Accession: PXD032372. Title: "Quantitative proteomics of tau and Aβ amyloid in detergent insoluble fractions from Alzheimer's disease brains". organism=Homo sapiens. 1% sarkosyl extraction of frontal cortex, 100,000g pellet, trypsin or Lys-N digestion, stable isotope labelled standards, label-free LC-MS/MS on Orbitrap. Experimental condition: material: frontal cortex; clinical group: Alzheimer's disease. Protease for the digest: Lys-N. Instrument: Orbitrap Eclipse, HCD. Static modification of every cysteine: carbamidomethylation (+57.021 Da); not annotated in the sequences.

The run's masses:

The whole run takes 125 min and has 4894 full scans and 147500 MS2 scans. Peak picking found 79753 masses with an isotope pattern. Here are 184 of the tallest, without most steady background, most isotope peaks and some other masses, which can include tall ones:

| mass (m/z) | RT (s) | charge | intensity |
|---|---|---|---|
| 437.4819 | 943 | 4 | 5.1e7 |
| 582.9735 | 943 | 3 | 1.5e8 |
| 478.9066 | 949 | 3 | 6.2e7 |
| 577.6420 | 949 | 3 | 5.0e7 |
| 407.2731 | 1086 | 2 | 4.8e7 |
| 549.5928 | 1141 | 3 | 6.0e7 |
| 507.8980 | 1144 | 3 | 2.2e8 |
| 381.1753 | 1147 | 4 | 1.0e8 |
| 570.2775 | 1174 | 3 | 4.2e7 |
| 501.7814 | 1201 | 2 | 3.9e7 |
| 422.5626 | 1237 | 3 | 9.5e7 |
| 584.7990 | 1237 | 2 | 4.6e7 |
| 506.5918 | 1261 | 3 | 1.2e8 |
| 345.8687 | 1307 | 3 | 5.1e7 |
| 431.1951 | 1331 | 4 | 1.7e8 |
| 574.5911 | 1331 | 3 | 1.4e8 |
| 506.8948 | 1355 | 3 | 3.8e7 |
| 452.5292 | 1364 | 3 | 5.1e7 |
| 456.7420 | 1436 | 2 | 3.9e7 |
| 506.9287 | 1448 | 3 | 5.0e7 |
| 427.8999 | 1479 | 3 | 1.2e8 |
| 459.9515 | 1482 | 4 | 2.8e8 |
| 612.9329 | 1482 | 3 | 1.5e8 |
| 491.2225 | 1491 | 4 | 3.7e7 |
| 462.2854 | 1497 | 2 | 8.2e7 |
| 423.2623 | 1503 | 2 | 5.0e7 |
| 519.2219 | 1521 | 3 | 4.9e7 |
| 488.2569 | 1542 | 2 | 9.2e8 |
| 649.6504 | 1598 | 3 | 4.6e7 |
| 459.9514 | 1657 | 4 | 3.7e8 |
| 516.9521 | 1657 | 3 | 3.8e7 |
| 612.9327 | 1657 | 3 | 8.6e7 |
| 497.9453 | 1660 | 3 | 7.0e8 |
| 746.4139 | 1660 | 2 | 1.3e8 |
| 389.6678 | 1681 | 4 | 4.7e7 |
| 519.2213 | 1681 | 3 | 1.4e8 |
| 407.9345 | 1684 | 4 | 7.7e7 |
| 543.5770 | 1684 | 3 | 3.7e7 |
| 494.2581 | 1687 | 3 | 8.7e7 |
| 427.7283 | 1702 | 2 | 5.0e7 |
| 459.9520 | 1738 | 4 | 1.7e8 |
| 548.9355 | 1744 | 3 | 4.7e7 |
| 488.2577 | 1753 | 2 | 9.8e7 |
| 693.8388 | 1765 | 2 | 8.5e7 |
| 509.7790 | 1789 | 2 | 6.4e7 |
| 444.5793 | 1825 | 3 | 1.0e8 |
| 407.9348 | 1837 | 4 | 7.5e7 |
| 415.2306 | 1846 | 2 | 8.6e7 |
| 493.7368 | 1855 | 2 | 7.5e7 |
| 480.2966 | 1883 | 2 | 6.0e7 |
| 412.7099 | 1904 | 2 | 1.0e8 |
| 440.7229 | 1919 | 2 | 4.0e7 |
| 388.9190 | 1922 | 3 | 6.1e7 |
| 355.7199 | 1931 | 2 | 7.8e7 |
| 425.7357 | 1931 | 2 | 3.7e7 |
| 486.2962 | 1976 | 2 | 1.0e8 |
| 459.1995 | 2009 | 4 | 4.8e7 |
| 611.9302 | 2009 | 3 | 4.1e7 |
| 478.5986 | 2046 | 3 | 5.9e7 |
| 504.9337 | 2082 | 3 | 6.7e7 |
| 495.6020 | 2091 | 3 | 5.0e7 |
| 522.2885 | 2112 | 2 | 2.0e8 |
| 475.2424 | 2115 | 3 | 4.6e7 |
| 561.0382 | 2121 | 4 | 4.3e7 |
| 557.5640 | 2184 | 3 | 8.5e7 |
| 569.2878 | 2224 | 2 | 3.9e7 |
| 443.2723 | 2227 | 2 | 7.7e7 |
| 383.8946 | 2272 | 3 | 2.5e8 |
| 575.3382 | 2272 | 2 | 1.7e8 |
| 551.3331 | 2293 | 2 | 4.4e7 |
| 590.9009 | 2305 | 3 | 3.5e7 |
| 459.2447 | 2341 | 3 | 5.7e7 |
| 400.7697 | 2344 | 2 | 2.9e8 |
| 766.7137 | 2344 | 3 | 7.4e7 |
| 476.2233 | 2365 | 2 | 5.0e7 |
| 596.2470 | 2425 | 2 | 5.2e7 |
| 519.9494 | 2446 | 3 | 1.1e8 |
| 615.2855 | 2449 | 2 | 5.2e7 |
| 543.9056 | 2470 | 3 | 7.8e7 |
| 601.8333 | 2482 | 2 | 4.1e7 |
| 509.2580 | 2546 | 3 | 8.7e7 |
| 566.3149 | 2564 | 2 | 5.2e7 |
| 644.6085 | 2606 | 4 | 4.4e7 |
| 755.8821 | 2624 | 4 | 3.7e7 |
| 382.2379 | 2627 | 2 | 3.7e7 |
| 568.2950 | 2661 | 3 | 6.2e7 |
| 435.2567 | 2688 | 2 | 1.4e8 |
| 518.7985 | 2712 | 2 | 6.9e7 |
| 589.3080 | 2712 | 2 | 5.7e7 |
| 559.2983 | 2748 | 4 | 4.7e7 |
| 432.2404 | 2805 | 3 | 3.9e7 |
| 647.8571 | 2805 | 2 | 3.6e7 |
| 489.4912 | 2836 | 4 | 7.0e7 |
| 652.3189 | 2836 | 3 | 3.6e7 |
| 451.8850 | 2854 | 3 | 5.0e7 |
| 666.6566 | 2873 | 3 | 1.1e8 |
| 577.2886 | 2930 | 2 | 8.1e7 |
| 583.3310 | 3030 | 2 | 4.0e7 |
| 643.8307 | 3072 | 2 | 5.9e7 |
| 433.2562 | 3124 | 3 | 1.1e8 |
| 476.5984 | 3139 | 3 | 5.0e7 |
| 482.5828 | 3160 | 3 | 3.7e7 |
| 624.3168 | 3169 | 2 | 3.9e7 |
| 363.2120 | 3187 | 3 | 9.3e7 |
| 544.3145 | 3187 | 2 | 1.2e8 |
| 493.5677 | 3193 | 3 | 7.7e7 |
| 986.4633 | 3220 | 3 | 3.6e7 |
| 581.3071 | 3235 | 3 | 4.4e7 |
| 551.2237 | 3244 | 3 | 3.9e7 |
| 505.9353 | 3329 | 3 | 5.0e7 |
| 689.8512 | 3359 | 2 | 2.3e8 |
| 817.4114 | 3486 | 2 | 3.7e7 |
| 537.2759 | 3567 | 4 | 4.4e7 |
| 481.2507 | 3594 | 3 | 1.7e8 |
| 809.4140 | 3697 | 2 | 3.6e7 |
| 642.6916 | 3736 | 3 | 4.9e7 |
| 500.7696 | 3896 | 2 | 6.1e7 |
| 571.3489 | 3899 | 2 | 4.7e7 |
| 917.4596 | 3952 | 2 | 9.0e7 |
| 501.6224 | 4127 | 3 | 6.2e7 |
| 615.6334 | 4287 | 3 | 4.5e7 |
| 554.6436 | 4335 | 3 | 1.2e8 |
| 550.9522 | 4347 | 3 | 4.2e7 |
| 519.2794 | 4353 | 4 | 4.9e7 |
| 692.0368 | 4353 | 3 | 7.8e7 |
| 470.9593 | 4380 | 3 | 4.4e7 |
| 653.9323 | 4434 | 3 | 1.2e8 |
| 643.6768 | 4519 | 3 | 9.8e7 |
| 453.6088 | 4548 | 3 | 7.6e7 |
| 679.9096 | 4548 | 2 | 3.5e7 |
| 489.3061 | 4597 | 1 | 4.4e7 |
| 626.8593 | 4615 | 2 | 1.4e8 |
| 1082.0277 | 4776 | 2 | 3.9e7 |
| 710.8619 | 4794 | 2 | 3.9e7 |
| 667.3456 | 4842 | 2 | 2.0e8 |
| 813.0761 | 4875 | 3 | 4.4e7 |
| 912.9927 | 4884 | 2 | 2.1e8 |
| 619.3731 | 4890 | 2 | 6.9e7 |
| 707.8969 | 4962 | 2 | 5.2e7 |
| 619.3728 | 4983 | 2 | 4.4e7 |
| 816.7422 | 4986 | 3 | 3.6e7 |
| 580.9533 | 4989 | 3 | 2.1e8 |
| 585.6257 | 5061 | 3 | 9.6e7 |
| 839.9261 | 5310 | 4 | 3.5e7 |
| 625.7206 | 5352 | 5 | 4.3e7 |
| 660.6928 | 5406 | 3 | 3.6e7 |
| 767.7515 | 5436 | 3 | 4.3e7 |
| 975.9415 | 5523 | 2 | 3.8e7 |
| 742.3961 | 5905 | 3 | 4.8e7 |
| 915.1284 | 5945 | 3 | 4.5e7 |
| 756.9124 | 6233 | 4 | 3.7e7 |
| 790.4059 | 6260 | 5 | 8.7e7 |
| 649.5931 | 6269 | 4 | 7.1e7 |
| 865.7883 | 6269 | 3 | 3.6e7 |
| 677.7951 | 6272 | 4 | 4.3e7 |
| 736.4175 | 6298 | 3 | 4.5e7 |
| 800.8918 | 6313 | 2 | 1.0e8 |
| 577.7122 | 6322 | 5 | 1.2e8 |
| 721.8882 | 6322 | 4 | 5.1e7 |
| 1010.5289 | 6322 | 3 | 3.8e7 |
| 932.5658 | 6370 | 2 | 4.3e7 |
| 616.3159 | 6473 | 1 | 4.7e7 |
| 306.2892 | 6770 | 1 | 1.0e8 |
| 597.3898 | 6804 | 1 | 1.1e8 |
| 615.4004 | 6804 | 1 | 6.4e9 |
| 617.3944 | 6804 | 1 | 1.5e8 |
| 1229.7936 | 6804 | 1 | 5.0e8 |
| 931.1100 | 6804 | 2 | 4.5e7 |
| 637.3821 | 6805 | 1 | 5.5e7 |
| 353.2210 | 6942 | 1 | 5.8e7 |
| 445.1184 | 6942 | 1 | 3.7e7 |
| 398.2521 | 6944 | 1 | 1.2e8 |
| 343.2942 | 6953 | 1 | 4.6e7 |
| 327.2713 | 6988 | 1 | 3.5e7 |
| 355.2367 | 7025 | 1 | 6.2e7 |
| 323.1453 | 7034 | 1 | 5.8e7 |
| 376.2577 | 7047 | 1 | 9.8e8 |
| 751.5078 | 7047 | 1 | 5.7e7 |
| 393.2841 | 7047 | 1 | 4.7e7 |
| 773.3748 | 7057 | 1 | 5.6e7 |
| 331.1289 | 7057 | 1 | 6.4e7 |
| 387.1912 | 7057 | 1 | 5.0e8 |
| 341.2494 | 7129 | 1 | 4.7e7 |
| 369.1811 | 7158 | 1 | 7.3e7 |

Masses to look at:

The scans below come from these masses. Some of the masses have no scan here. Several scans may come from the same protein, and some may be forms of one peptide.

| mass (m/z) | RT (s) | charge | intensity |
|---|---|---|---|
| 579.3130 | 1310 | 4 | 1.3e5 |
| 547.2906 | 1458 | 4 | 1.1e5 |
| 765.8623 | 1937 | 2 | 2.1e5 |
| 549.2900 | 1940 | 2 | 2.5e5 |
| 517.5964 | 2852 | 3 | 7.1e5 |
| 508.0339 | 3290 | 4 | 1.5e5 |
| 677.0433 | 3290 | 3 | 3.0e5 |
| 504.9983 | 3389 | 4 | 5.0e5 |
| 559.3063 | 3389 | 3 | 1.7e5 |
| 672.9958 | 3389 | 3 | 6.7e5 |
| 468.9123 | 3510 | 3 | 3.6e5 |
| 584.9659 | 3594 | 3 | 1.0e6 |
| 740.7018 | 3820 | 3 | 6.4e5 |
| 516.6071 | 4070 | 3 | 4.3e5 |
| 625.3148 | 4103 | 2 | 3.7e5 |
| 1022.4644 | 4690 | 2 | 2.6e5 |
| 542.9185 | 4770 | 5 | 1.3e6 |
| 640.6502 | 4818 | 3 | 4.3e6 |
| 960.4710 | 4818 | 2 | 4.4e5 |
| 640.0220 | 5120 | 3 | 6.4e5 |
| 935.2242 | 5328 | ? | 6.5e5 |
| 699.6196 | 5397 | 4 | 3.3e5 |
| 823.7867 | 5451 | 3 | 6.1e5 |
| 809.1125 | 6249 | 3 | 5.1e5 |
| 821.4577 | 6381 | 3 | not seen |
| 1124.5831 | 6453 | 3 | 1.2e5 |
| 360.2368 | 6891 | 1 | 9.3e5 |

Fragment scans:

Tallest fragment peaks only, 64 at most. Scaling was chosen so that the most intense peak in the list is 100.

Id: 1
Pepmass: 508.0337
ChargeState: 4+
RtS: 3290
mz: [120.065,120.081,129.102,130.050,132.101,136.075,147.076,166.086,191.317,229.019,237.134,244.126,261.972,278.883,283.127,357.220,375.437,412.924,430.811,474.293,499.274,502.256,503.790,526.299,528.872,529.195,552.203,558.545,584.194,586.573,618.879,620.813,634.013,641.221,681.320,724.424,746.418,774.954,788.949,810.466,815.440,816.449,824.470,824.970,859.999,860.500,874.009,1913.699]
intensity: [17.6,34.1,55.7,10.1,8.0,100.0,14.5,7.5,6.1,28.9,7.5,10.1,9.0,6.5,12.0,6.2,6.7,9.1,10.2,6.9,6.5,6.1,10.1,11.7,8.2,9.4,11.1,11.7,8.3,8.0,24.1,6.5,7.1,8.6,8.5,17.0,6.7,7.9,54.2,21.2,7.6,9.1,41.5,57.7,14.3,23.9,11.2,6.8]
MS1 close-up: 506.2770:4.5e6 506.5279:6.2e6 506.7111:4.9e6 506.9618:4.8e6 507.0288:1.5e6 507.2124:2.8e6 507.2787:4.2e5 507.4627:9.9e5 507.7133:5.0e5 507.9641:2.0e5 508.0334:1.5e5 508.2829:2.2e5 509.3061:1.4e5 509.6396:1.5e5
Fragment assignments:
ion	m/z
y1	120.065
y2	283.127
b10^2	618.879
b10^3	412.924
b12^2	724.424
b13^2	788.949
b13^3	526.299
b14^2	824.470
b15^2	874.009
imm. Y	136.075
b14^2 M+1	824.970
Matches:
- KRNELVIRVQPNEAVYT | highly likely, 90%
Protein: Glucose-6-phosphate 1-dehydrogenase (G6PD, P11413)

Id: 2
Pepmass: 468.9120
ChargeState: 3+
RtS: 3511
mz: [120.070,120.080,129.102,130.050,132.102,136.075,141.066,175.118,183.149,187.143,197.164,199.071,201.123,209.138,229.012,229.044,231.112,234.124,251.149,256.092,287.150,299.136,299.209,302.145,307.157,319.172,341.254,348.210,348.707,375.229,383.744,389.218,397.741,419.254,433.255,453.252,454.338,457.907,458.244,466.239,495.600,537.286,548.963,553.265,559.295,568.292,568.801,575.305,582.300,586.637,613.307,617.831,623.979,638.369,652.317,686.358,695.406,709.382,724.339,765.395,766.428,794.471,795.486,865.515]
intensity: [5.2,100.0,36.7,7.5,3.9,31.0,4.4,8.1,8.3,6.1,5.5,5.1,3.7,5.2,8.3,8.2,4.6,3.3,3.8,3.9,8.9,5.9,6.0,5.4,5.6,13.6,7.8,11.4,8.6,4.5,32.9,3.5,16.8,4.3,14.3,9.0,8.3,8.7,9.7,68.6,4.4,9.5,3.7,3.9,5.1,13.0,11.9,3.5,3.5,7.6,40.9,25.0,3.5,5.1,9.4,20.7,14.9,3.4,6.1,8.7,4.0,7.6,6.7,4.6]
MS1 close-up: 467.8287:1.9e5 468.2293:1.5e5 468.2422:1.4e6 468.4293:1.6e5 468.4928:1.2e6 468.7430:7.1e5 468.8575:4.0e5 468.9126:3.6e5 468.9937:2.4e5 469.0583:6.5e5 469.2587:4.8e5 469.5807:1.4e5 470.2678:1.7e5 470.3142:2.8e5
Fragment assignments: no assignments
Matches: unknown

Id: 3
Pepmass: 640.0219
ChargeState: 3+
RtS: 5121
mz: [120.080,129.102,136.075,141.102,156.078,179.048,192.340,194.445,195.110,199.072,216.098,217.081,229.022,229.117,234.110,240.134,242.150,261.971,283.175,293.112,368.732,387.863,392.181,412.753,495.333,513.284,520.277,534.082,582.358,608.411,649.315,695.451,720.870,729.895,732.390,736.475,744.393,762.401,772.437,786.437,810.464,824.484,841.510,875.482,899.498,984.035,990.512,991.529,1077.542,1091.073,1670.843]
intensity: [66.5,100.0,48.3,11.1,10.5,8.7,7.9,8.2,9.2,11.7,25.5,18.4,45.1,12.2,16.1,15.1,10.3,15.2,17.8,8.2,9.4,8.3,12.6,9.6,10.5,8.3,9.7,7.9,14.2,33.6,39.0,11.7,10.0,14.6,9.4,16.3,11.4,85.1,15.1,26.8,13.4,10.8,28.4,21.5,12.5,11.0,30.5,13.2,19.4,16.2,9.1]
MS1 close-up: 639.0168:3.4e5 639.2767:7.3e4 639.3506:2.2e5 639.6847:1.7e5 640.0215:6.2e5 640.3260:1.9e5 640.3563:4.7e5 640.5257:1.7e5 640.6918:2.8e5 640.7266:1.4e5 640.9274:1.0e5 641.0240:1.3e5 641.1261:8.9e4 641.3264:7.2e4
Fragment assignments:
ion	m/z
y2	234.110
y8	841.510
b4	520.277
b5	649.315
b6	762.401
b7	875.482
b8	990.512
b9	1077.542
b13^2	729.895
b14^2	786.437
y2-H2O	216.098
y2-NH3	217.081
y8-NH3	824.484
y8-NH3^2	412.753
y10-H2O^2	513.284
b2-H2O	240.134
b6-H2O	744.393
internal-EV	229.117
internal-LQ	242.150
internal-PGK	283.175
internal-YE	293.112
internal-EVY	392.181
internal-PGKVLL	608.411
imm. Y	136.075
Matches:
- KEVYELLDSPGKVLLQS | almost certain, 99%
Protein: Bifunctional phosphoribosylaminoimidazole carboxylase/phosphoribosylaminoimidazole succinocarboxamide synthetase (PAICS, P22234)

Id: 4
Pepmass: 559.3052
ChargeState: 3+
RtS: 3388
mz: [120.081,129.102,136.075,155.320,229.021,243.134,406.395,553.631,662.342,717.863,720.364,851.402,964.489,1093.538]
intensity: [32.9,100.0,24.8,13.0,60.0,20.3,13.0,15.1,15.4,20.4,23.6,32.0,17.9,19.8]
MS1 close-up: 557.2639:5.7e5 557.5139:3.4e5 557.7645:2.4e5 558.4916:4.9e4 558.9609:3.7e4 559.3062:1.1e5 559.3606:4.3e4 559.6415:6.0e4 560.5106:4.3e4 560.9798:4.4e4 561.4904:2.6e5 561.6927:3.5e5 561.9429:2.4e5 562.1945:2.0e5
Fragment assignments:
ion	m/z
y7	720.364
y8	851.402
y9	964.489
y10	1093.538
y13^2	717.863
y1-H2O	129.102
precursor-NH3^3	553.631
Matches:
- KIEVIEIMTDRGSGK | highly likely, 90%
Protein: Heterogeneous nuclear ribonucleoprotein A1 (HNRNPA1, P09651) (or a close relative)

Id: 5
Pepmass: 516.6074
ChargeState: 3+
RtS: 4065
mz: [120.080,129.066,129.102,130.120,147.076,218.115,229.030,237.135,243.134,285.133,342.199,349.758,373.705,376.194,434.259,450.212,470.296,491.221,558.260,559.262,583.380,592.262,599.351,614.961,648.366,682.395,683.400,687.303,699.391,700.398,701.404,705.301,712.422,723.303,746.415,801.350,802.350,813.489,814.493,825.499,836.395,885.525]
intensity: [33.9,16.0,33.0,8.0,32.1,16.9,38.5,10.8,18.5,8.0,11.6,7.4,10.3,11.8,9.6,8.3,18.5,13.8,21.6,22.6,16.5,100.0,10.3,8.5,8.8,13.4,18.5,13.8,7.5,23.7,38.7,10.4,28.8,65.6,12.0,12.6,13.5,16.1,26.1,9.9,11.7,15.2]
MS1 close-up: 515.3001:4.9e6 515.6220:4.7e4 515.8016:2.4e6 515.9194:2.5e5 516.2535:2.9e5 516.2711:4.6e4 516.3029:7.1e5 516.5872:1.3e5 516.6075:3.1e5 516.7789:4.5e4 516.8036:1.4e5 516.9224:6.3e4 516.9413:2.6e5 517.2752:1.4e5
Relative to scan 4, this peptide measures about 128.09 Da lighter. Shifted by that mass: scan 4's y7 to 592.262 (y6 here), y8 to 723.303 (y7 here), y9 to 836.395 (y8 here).
Fragment assignments:
ion	m/z
y4	376.194
y5	491.221
y6	592.262
y7	723.303
y8	836.395
b4	470.296
b5	583.380
b6	712.422
b7	825.499
y7-H2O	705.301
internal-IEV	342.199
Matches:
- KIEVIEIMTDRGSG | almost certain, 99%
Protein: Heterogeneous nuclear ribonucleoprotein A1 (HNRNPA1, P09651) (or a close relative)

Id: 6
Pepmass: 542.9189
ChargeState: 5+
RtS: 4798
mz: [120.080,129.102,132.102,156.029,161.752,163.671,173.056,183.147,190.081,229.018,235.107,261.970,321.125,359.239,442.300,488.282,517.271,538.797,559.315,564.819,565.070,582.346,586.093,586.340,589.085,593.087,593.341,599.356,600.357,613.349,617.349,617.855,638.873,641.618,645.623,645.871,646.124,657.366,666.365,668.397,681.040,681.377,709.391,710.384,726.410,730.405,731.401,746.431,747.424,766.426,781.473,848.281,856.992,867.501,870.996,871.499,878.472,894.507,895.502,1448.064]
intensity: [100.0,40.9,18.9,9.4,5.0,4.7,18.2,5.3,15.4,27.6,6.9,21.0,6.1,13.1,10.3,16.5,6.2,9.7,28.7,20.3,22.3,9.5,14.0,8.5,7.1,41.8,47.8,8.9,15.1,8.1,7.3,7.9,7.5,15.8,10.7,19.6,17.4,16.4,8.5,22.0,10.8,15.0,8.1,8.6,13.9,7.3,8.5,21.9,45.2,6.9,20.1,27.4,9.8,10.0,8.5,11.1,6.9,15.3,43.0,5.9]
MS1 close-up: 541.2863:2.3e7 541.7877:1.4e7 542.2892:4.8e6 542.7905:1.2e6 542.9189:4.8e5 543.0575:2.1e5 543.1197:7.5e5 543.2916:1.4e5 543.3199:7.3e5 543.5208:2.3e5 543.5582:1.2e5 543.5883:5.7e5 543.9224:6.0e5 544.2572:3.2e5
Fragment assignments: no assignments
Matches: not identified

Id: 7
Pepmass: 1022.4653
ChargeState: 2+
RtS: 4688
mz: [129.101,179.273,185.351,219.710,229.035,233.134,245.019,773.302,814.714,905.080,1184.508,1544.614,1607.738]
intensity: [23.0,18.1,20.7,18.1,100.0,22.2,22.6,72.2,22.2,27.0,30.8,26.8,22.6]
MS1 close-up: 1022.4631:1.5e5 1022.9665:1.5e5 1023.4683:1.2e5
Fragment assignments:
ion	m/z
b7	773.302
b10	1184.508
Matches:
- KDDANNDPQWSEEQLIAA | about even, 60%
Protein: Bifunctional phosphoribosylaminoimidazole carboxylase/phosphoribosylaminoimidazole succinocarboxamide synthetase (PAICS, P22234), if the peptide is right

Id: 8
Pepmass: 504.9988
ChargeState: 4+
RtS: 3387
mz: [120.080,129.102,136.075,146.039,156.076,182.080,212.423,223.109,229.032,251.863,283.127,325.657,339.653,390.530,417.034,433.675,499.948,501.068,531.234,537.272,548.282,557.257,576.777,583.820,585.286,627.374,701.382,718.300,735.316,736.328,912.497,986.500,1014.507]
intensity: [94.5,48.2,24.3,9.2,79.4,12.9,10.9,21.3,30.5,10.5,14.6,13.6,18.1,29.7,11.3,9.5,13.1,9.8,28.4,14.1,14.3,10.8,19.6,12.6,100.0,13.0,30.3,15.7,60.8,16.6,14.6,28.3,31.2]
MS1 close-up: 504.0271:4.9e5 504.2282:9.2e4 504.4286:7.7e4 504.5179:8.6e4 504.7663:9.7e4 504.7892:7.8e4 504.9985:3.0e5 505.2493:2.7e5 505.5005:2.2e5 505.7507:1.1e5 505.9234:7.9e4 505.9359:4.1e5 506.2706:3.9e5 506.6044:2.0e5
Fragment assignments:
ion	m/z
y1	156.076
y8	912.497
y10^2	585.286
y10^3	390.530
b5	531.234
b6^2	339.653
b7	735.316
y10-NH3^2	576.777
b7-NH3	718.300
imm. F	120.080
Matches:
- KACGNFGIPCELRVTSAH | highly likely, 90%
Protein: Bifunctional phosphoribosylaminoimidazole carboxylase/phosphoribosylaminoimidazole succinocarboxamide synthetase (PAICS, P22234)

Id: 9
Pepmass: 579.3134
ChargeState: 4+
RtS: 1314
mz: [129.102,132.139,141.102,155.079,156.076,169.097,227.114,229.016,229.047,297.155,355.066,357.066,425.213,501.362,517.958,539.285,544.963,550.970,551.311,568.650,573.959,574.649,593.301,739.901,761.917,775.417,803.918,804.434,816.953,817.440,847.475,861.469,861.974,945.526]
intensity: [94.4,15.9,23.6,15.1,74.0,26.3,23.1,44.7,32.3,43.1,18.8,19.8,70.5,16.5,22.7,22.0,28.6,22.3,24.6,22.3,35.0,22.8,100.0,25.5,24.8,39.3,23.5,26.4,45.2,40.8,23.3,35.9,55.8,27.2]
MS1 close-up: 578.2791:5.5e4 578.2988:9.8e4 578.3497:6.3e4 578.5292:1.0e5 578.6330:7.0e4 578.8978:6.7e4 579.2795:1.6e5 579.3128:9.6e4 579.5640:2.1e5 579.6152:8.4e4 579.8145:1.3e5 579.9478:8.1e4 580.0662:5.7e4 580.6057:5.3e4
Fragment assignments:
ion	m/z
y1	156.076
y2	227.114
y4	425.213
y6	593.301
y6^2	297.155
b2^2	129.102
b15^2	739.901
b17^3	550.970
b18^2	861.469
b18^3	574.649
b20^2	945.526
b17-H2O^2	816.953
b17-NH3^2	817.440
internal-AP-CO	141.102
internal-AP	169.097
b18^2 M+1	861.974
Matches:
- KKLEGGGERRGAPAAATAPAPTAH | highly likely, 90%
Protein: Histone H1.10 (H1-10, Q92522)

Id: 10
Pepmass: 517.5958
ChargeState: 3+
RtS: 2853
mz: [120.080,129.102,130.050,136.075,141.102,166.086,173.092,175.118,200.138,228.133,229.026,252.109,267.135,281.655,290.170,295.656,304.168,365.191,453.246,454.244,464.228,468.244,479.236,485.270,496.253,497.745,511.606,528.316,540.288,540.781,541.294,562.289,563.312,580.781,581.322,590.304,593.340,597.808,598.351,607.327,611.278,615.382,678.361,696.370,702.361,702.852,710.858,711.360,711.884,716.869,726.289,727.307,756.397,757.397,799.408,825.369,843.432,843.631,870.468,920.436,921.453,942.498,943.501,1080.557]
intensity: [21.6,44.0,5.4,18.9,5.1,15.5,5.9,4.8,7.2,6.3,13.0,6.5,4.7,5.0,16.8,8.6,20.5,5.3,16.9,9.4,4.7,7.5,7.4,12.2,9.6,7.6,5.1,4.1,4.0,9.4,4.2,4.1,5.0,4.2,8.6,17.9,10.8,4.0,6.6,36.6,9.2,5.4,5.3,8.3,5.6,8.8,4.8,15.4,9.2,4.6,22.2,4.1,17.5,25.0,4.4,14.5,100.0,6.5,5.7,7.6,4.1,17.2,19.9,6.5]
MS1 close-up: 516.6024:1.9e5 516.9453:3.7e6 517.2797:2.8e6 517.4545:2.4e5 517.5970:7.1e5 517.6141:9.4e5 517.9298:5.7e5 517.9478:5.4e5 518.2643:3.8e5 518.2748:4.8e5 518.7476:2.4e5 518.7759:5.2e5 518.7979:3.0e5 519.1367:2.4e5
Fragment assignments:
ion	m/z
y1	175.118
y4	496.253
y5	611.278
y7	825.369
b4	485.270
b5	598.351
b4-NH3	468.244
b5-NH3	581.322
imm. Y	136.075
Matches:
- KELNIQVDDSYAR | highly likely, 90%
Protein: 1-phosphatidylinositol 4,5-bisphosphate phosphodiesterase delta-1 (PLCD1, P51178)
Likely interfering peptide: KNLNHVSYGRLTF/3 at m/z 516.94, with y1 166.086, y2 267.135, y5 593.340, b5 607.327, y6 756.397, y7 843.432, y8 942.498

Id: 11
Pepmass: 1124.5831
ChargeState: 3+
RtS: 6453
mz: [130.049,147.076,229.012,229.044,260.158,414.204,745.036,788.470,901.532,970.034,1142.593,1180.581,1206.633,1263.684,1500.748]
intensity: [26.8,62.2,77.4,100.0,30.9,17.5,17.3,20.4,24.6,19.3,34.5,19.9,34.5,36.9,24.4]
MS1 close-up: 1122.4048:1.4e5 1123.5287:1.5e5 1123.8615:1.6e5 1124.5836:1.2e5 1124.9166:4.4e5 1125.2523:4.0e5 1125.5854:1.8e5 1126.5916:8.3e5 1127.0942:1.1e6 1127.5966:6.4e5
Fragment assignments:
ion	m/z
y1	147.076
y2	260.158
b9	901.532
b18^2	970.034
b22^2	1206.633
y1-NH3	130.049
Matches:
- KLTGLTSSIPEMILGHLFSQEELSGNSELIQ | about even, 60%
Protein: Protein NDRG2 (NDRG2, Q9UN36), if the peptide is right

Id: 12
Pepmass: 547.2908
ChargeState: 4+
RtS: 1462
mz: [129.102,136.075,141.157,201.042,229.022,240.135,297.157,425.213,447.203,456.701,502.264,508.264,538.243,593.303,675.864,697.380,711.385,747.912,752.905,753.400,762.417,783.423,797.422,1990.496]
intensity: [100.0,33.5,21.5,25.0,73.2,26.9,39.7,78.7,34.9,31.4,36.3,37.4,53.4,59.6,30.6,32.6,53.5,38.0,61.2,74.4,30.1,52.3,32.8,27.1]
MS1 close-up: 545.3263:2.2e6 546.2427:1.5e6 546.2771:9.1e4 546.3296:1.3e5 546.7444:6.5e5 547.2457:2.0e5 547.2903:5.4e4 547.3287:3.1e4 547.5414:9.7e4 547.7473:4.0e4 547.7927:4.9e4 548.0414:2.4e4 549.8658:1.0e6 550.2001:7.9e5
Against scan 9, the neutral mass is about 128.09 Da lighter. Recurring here: scan 9's y4, y6 and y6^2. Shifted by that mass, divided by the ion's charge: that scan's b15^2 to 675.864 (b14^2 here), b18^2 to 797.422 (b17^2 here).
Fragment assignments:
ion	m/z
y4	425.213
y6	593.303
y6^2	297.157
b14^2	675.864
b15^2	711.385
b17^2	797.422
b16-H2O^2	752.905
b16-NH3^2	753.400
internal-APA	240.135
Matches:
- KLEGGGERRGAPAAATAPAPTAH | about even, 60%
Protein: Histone H1.10 (H1-10, Q92522), if the peptide is right

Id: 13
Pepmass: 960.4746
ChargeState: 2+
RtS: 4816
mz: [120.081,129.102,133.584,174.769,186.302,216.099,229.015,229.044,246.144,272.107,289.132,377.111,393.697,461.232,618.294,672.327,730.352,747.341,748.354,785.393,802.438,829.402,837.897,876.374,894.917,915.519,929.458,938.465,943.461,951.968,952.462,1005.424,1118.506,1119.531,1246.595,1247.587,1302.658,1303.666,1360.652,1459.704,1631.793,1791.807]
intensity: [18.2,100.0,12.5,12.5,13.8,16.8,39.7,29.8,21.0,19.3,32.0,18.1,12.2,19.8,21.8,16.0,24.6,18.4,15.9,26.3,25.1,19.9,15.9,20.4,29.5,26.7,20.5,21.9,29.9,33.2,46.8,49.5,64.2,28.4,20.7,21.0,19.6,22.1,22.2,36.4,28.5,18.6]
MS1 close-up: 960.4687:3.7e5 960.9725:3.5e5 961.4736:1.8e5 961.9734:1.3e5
Fragment assignments:
ion	m/z
y2	246.144
y4	461.232
y7	802.438
y8	915.519
y11	1302.658
y14	1631.793
y15	1791.807
b2	289.132
b5	618.294
b6	747.341
b7	876.374
b8	1005.424
b9	1118.506
b10	1246.595
b11	1360.652
b12	1459.704
b12^2	730.352
b14^2	837.897
b15^2	894.917
b2-NH3	272.107
b14-NH3^2	829.402
precursor-NH3^2	951.968
internal-TN	216.099
internal-CSE	377.111
precursor-NH3^2 M+1	952.462
y11 M+1	1303.666
Matches:
- KCSELEEELKNVTNNL | almost certain, 99%
Protein: Tropomyosin alpha-3 chain (TPM3, P06753)

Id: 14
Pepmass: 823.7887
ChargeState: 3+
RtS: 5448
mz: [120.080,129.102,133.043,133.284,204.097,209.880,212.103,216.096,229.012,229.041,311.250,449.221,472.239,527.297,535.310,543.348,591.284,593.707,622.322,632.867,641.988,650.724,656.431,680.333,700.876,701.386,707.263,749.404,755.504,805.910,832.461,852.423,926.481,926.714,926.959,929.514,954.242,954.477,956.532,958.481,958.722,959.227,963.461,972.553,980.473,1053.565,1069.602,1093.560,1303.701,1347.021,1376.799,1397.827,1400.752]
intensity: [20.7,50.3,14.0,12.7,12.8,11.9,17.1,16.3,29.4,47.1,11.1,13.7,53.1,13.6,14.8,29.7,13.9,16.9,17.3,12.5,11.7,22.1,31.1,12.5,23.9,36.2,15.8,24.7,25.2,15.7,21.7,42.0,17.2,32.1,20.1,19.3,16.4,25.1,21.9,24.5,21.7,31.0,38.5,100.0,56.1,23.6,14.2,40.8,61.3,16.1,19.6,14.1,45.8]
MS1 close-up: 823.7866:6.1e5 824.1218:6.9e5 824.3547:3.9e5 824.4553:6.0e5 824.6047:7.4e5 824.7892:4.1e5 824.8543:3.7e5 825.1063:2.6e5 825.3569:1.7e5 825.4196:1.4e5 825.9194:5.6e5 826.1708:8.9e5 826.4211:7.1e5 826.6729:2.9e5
Fragment assignments:
ion	m/z
y4	472.239
y6	680.333
y8	852.423
y9	980.473
y10	1093.560
y12	1303.701
y13	1400.752
y13^2	700.876
y14^2	749.404
b5	543.348
b6	656.431
b7	755.504
b9	972.553
b10	1069.602
b10^2	535.310
b13	1376.799
y5-H2O	591.284
y9-NH3	963.461
internal-PN	212.103
imm. C(cam)	133.043
Matches:
- KSTLILVCGPPPLIQTAAHPNLE | almost certain, 99%
Protein: NADH-cytochrome b5 reductase 2 (CYB5R2, Q6BCY4)

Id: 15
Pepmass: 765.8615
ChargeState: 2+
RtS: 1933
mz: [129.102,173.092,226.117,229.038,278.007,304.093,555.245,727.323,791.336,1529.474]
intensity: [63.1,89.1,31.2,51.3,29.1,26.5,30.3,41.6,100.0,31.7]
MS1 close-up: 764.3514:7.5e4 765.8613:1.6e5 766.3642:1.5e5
Fragment assignments:
ion	m/z
y2	173.092
b8	791.336
Matches:
- KM(ox)ADSGGQPQLTQPG | about even, 60%
Protein: Protein NDRG2 (NDRG2, Q9UN36), if the peptide is right

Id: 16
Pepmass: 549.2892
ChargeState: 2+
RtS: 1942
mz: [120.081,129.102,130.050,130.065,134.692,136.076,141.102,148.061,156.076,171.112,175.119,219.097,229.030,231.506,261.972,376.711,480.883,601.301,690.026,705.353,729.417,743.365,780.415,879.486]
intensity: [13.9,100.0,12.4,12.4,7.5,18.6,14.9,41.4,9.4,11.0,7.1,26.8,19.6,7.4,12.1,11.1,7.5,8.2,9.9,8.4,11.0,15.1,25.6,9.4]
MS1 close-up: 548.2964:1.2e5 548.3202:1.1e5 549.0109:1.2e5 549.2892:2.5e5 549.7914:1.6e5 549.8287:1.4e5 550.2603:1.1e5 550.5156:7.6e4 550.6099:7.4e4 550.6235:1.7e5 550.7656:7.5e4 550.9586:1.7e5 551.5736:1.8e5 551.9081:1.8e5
Fragment assignments:
ion	m/z
y1	148.061
y2	219.097
b6	780.415
b7	879.486
y1-H2O	130.050
Matches:
- KHINTWVAE | highly likely, 90%
Protein: Serpin B6 (SERPINB6, P35237)

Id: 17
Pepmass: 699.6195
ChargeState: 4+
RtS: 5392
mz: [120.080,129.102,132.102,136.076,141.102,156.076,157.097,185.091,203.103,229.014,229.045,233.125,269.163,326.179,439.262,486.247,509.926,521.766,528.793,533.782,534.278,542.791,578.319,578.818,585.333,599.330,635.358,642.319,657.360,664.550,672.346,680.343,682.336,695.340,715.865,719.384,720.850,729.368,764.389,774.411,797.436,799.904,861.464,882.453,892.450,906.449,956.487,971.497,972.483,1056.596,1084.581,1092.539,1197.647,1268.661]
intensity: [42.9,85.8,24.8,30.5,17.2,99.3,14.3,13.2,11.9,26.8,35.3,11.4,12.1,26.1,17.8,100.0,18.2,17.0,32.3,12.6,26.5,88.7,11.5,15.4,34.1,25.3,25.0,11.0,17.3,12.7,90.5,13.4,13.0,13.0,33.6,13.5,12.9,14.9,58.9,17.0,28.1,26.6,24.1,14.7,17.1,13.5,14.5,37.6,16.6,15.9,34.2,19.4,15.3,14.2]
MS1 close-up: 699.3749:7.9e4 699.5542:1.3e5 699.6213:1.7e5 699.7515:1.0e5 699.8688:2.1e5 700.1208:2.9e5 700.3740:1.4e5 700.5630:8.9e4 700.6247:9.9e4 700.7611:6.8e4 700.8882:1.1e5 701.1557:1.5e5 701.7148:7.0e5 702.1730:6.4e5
Fragment assignments:
ion	m/z
y1	156.076
y2	269.163
y3	326.179
y4	439.262
y7	861.464
y12^2	672.346
y13^2	715.865
y14^2	764.389
y14^3	509.926
y15^2	799.904
b5	642.319
b8	971.497
b8^2	486.247
b9	1084.581
b9^2	542.791
b10	1197.647
b10^2	599.330
b9-H2O^2	533.782
b9-NH3^2	534.278
internal-PS-CO	157.097
internal-PS	185.091
Matches:
- KDQRNTLDLIAPSPADAQHWVLGLH | almost certain, 99%
Protein: 1-phosphatidylinositol 4,5-bisphosphate phosphodiesterase delta-1 (PLCD1, P51178)

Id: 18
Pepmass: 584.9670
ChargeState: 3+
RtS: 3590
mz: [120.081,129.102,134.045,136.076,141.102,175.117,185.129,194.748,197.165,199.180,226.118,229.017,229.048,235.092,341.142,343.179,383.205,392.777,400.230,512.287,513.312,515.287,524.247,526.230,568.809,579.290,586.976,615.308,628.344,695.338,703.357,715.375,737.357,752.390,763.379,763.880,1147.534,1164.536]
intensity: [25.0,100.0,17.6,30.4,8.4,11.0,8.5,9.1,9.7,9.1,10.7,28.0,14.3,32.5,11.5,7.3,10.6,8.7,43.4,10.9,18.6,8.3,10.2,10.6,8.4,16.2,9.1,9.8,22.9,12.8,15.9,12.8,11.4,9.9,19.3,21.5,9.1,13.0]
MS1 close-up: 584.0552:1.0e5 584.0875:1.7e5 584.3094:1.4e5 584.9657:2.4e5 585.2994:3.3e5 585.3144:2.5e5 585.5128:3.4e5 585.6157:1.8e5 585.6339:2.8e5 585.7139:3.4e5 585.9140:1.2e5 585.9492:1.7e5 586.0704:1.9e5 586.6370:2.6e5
Fragment assignments:
ion	m/z
y1	134.045
y2	235.092
b8^2	526.230
b9	1164.536
b11^2	703.357
precursor-NH3^3	579.290
imm. Y	136.076
Matches:
- KEDKYEEEIKILTD | highly likely, 90%
Protein: Tropomyosin alpha-3 chain (TPM3, P06753)

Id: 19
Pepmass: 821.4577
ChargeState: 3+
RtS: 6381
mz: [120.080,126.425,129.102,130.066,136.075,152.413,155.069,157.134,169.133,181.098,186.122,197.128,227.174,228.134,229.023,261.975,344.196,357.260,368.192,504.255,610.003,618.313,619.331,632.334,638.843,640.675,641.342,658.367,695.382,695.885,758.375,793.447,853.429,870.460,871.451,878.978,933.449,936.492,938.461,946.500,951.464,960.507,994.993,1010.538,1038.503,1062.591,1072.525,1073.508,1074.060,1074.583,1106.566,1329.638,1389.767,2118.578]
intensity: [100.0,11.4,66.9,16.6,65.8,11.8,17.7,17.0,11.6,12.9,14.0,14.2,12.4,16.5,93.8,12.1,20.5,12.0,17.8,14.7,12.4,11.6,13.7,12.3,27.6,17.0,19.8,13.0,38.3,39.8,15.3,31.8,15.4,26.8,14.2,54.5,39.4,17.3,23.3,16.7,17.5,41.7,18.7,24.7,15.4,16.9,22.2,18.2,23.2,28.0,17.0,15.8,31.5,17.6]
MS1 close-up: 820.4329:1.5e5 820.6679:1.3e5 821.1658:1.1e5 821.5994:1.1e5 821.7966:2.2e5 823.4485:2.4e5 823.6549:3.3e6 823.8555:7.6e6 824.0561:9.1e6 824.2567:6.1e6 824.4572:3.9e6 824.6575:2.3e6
Fragment assignments:
ion	m/z
y18^2	946.500
b6	658.367
b8	870.460
b9^2	504.255
b10	1106.566
b12^2	638.843
b13	1389.767
b13^2	695.382
b15^2	793.447
b17^2	878.978
b18^2	960.507
b20^2	1074.060
b6-NH3	641.342
b8-NH3	853.429
internal-PV-CO	169.133
internal-PV	197.128
internal-LL	227.174
internal-VQ	228.134
internal-PVGN	368.192
imm. F	120.080
imm. Y	136.075
b13^2 M+1	695.885
Matches:
- RFGLPSPDHVLGLPVGNYVQLLA | almost certain, 99%
Protein: NADH-cytochrome b5 reductase 2 (CYB5R2, Q6BCY4)

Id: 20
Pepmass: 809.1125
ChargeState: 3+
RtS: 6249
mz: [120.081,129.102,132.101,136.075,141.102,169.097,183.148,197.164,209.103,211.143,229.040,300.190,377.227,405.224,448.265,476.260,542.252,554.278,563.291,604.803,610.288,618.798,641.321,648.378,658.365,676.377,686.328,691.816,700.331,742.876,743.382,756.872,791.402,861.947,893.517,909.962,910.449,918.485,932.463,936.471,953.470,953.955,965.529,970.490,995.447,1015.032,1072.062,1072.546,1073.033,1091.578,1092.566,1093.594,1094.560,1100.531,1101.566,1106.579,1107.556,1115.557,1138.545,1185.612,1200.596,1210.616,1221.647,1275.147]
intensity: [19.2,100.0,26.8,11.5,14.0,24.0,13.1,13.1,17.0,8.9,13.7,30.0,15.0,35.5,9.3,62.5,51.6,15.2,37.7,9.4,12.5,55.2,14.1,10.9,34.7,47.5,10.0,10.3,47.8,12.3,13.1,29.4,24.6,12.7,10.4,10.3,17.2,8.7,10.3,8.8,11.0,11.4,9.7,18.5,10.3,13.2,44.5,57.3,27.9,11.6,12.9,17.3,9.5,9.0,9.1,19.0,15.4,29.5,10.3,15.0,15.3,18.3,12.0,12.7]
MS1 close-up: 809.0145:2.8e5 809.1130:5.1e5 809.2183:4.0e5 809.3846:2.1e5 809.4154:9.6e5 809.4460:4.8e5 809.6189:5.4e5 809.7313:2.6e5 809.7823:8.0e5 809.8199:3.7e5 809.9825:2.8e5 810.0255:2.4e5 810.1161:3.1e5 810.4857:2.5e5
Fragment assignments:
ion	m/z
y8	893.517
y10	1093.594
y11	1221.647
y19^2	1092.566
b9	1091.578
y3-H2O	405.224
y4-H2O	476.260
b11-NH3^2	658.365
imm. F	120.081
Matches:
- KITSCIFQLLQEAGIKTAFTR | highly likely, 90%
Protein: Bifunctional phosphoribosylaminoimidazole carboxylase/phosphoribosylaminoimidazole succinocarboxamide synthetase (PAICS, P22234)

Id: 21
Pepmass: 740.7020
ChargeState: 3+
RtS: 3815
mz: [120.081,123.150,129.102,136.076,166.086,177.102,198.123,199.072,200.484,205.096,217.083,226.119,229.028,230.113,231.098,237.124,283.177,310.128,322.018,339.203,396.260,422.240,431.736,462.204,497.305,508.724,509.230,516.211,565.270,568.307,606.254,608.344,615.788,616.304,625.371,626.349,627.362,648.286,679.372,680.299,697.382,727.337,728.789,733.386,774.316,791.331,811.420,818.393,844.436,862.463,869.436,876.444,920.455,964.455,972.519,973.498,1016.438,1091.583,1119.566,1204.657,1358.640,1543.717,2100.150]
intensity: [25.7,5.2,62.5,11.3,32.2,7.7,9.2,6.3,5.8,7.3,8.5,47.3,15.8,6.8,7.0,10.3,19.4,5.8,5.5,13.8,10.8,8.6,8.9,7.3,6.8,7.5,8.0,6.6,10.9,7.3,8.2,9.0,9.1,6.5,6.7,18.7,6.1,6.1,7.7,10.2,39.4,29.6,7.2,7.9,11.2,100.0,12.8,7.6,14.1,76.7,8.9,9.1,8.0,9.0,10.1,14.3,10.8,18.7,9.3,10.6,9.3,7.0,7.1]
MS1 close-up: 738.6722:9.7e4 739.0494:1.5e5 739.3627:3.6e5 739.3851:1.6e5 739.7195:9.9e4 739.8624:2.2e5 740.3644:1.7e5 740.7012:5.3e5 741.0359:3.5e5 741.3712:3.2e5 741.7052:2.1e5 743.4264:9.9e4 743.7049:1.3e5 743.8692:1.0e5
Fragment assignments:
ion	m/z
y1	166.086
y2	237.124
y8	862.463
y8^2	431.736
y10	1091.583
y11	1204.657
b4	462.204
b6	606.254
b8	791.331
b10	1016.438
b10^2	508.724
b11^2	565.270
b12^2	615.788
b13	1358.640
y9-H2O	972.519
y9-NH3	973.498
y19-NH3^2	964.455
b3-CH4SO	283.177
b8-CH4SO	727.337
b8-NH3	774.316
internal-QP-CO	198.123
internal-QP	226.119
internal-TQ	230.113
internal-TE	231.098
internal-PQL	339.203
internal-PGKL	396.260
internal-PGKLT	497.305
internal-PQLTQ	568.307
internal-PGKLTE	626.349
imm. F	120.081
b10^2 M+1	509.230
Matches:
- KM(ox)ADSGGQPQLTQPGKLTEAF | highly likely, 90%
Protein: Protein NDRG2 (NDRG2, Q9UN36)

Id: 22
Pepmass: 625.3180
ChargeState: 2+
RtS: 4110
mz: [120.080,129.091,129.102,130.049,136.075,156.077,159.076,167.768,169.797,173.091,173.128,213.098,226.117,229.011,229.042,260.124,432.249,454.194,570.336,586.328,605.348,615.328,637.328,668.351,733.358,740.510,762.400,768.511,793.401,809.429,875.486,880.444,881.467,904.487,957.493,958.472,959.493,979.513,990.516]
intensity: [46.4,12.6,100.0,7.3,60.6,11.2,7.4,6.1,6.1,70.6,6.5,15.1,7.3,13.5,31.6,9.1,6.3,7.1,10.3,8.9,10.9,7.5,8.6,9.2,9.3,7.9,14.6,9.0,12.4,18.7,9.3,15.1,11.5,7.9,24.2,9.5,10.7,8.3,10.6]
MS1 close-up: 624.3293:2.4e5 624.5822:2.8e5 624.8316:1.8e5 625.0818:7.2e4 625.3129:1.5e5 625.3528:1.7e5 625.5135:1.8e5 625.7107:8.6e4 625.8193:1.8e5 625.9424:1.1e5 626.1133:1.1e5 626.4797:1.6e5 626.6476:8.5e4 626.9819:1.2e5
Against scan 3, the neutral mass is about 668.42 Da lighter. The peaks in common include scan 3's b6, b7 and b8. Shifted by that mass: that scan's y8 to 173.091 (y2 here).
Fragment assignments:
ion	m/z
y2	173.091
y3	260.124
b6	762.400
b7	875.486
b8	990.516
imm. Y	136.075
Matches:
- KEVYELLDSPG | highly likely, 90%
Protein: Bifunctional phosphoribosylaminoimidazole carboxylase/phosphoribosylaminoimidazole succinocarboxamide synthetase (PAICS, P22234)

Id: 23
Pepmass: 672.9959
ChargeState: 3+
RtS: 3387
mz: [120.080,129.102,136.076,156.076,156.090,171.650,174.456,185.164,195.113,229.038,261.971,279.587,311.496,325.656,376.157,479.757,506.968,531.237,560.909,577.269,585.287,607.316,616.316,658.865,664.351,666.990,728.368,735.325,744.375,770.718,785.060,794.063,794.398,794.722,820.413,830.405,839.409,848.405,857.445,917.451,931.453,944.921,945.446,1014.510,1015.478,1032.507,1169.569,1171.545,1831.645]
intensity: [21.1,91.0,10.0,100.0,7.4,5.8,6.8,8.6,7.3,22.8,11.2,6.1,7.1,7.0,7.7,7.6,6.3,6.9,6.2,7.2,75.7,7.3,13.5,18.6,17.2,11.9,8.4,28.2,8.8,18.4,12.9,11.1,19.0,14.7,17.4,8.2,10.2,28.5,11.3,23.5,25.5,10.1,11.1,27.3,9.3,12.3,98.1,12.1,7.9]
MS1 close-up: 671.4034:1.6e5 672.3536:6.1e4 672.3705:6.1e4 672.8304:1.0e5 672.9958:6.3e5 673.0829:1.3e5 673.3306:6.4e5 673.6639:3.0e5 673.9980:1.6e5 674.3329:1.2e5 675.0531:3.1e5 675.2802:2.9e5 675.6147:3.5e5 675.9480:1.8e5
Same neutral mass as scan 8, at another charge and at about the same time. Shared peaks include scan 8's b5, b7, y1 and y10^2.
Fragment assignments:
ion	m/z
y1	156.076
y10	1169.569
y10^2	585.287
b5	531.237
b7	735.325
b8	848.405
b17^2	931.453
a8	820.413
precursor-H2O^3	666.990
internal-GNFG	376.157
imm. F	120.080
Matches:
- KACGNFGIPCELRVTSAH | highly likely, 90%
Protein: Bifunctional phosphoribosylaminoimidazole carboxylase/phosphoribosylaminoimidazole succinocarboxamide synthetase (PAICS, P22234)

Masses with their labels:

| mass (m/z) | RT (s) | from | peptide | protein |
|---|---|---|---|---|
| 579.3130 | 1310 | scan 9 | KKLEGGGERRGAPAAATAPAPTAH | H1-10 |
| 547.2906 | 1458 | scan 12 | KLEGGGERRGAPAAATAPAPTAH (uncertain) | H1-10, if the peptide is right |
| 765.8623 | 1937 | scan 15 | KM(ox)ADSGGQPQLTQPG (uncertain) | NDRG2, if the peptide is right |
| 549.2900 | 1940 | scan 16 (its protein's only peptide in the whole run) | KHINTWVAE | SERPINB6 (rests on one peptide) |
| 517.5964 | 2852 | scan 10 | KELNIQVDDSYAR | PLCD1 |
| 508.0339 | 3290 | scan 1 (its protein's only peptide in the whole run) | KRNELVIRVQPNEAVYT | G6PD (rests on one peptide) |
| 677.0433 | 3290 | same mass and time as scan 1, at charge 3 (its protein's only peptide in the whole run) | KRNELVIRVQPNEAVYT | G6PD (rests on one peptide) |
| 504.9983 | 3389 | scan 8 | KACGNFGIPCELRVTSAH | PAICS |
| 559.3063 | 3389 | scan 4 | KIEVIEIMTDRGSGK | HNRNPA1 (or a close relative) |
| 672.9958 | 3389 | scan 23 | KACGNFGIPCELRVTSAH | PAICS |
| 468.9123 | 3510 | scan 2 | not assigned | - |
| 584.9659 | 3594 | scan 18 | KEDKYEEEIKILTD | TPM3 |
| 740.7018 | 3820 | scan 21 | KM(ox)ADSGGQPQLTQPGKLTEAF | NDRG2 |
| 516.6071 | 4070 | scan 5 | KIEVIEIMTDRGSG | HNRNPA1 (or a close relative) |
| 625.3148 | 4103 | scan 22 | KEVYELLDSPG | PAICS |
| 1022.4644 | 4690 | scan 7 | KDDANNDPQWSEEQLIAA (uncertain) | PAICS, if the peptide is right |
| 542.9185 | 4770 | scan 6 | not assigned | - |
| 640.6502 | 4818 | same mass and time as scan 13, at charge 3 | KCSELEEELKNVTNNL | TPM3 |
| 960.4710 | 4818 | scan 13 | KCSELEEELKNVTNNL | TPM3 |
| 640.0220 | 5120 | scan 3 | KEVYELLDSPGKVLLQS | PAICS |
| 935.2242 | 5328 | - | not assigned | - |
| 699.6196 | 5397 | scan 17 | KDQRNTLDLIAPSPADAQHWVLGLH | PLCD1 |
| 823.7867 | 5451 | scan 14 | KSTLILVCGPPPLIQTAAHPNLE | CYB5R2 |
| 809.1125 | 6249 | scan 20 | KITSCIFQLLQEAGIKTAFTR | PAICS |
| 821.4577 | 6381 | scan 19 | RFGLPSPDHVLGLPVGNYVQLLA | CYB5R2 |
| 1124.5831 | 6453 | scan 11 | KLTGLTSSIPEMILGHLFSQEELSGNSELIQ (uncertain) | NDRG2, if the peptide is right |
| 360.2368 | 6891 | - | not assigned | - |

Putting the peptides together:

- Scans 3, 8, 20, 22 and 23: 4 peptides of Bifunctional phosphoribosylaminoimidazole carboxylase/phosphoribosylaminoimidazole succinocarboxamide synthetase (PAICS, P22234). These scans cover residues 19-35, 59-79 and 286-303 of its 425 residues. Scan 7 may belong here too.
- Scans 4 and 5: 2 peptides of Heterogeneous nuclear ribonucleoprotein A1 (HNRNPA1, P09651). These scans cover residues 130-144 of its 372 residues. Each could also come from a close relative.
- Scans 10 and 17: 2 peptides of 1-phosphatidylinositol 4,5-bisphosphate phosphodiesterase delta-1 (PLCD1, P51178). These scans cover residues 102-126 and 170-182 of its 756 residues.
- Scans 13 and 18: 2 peptides of Tropomyosin alpha-3 chain (TPM3, P06753). These scans cover residues 190-205 and 218-231 of its 285 residues.
- Scans 14 and 19: 2 peptides of NADH-cytochrome b5 reductase 2 (CYB5R2, Q6BCY4). These scans cover residues 36-58 and 242-264 of its 276 residues.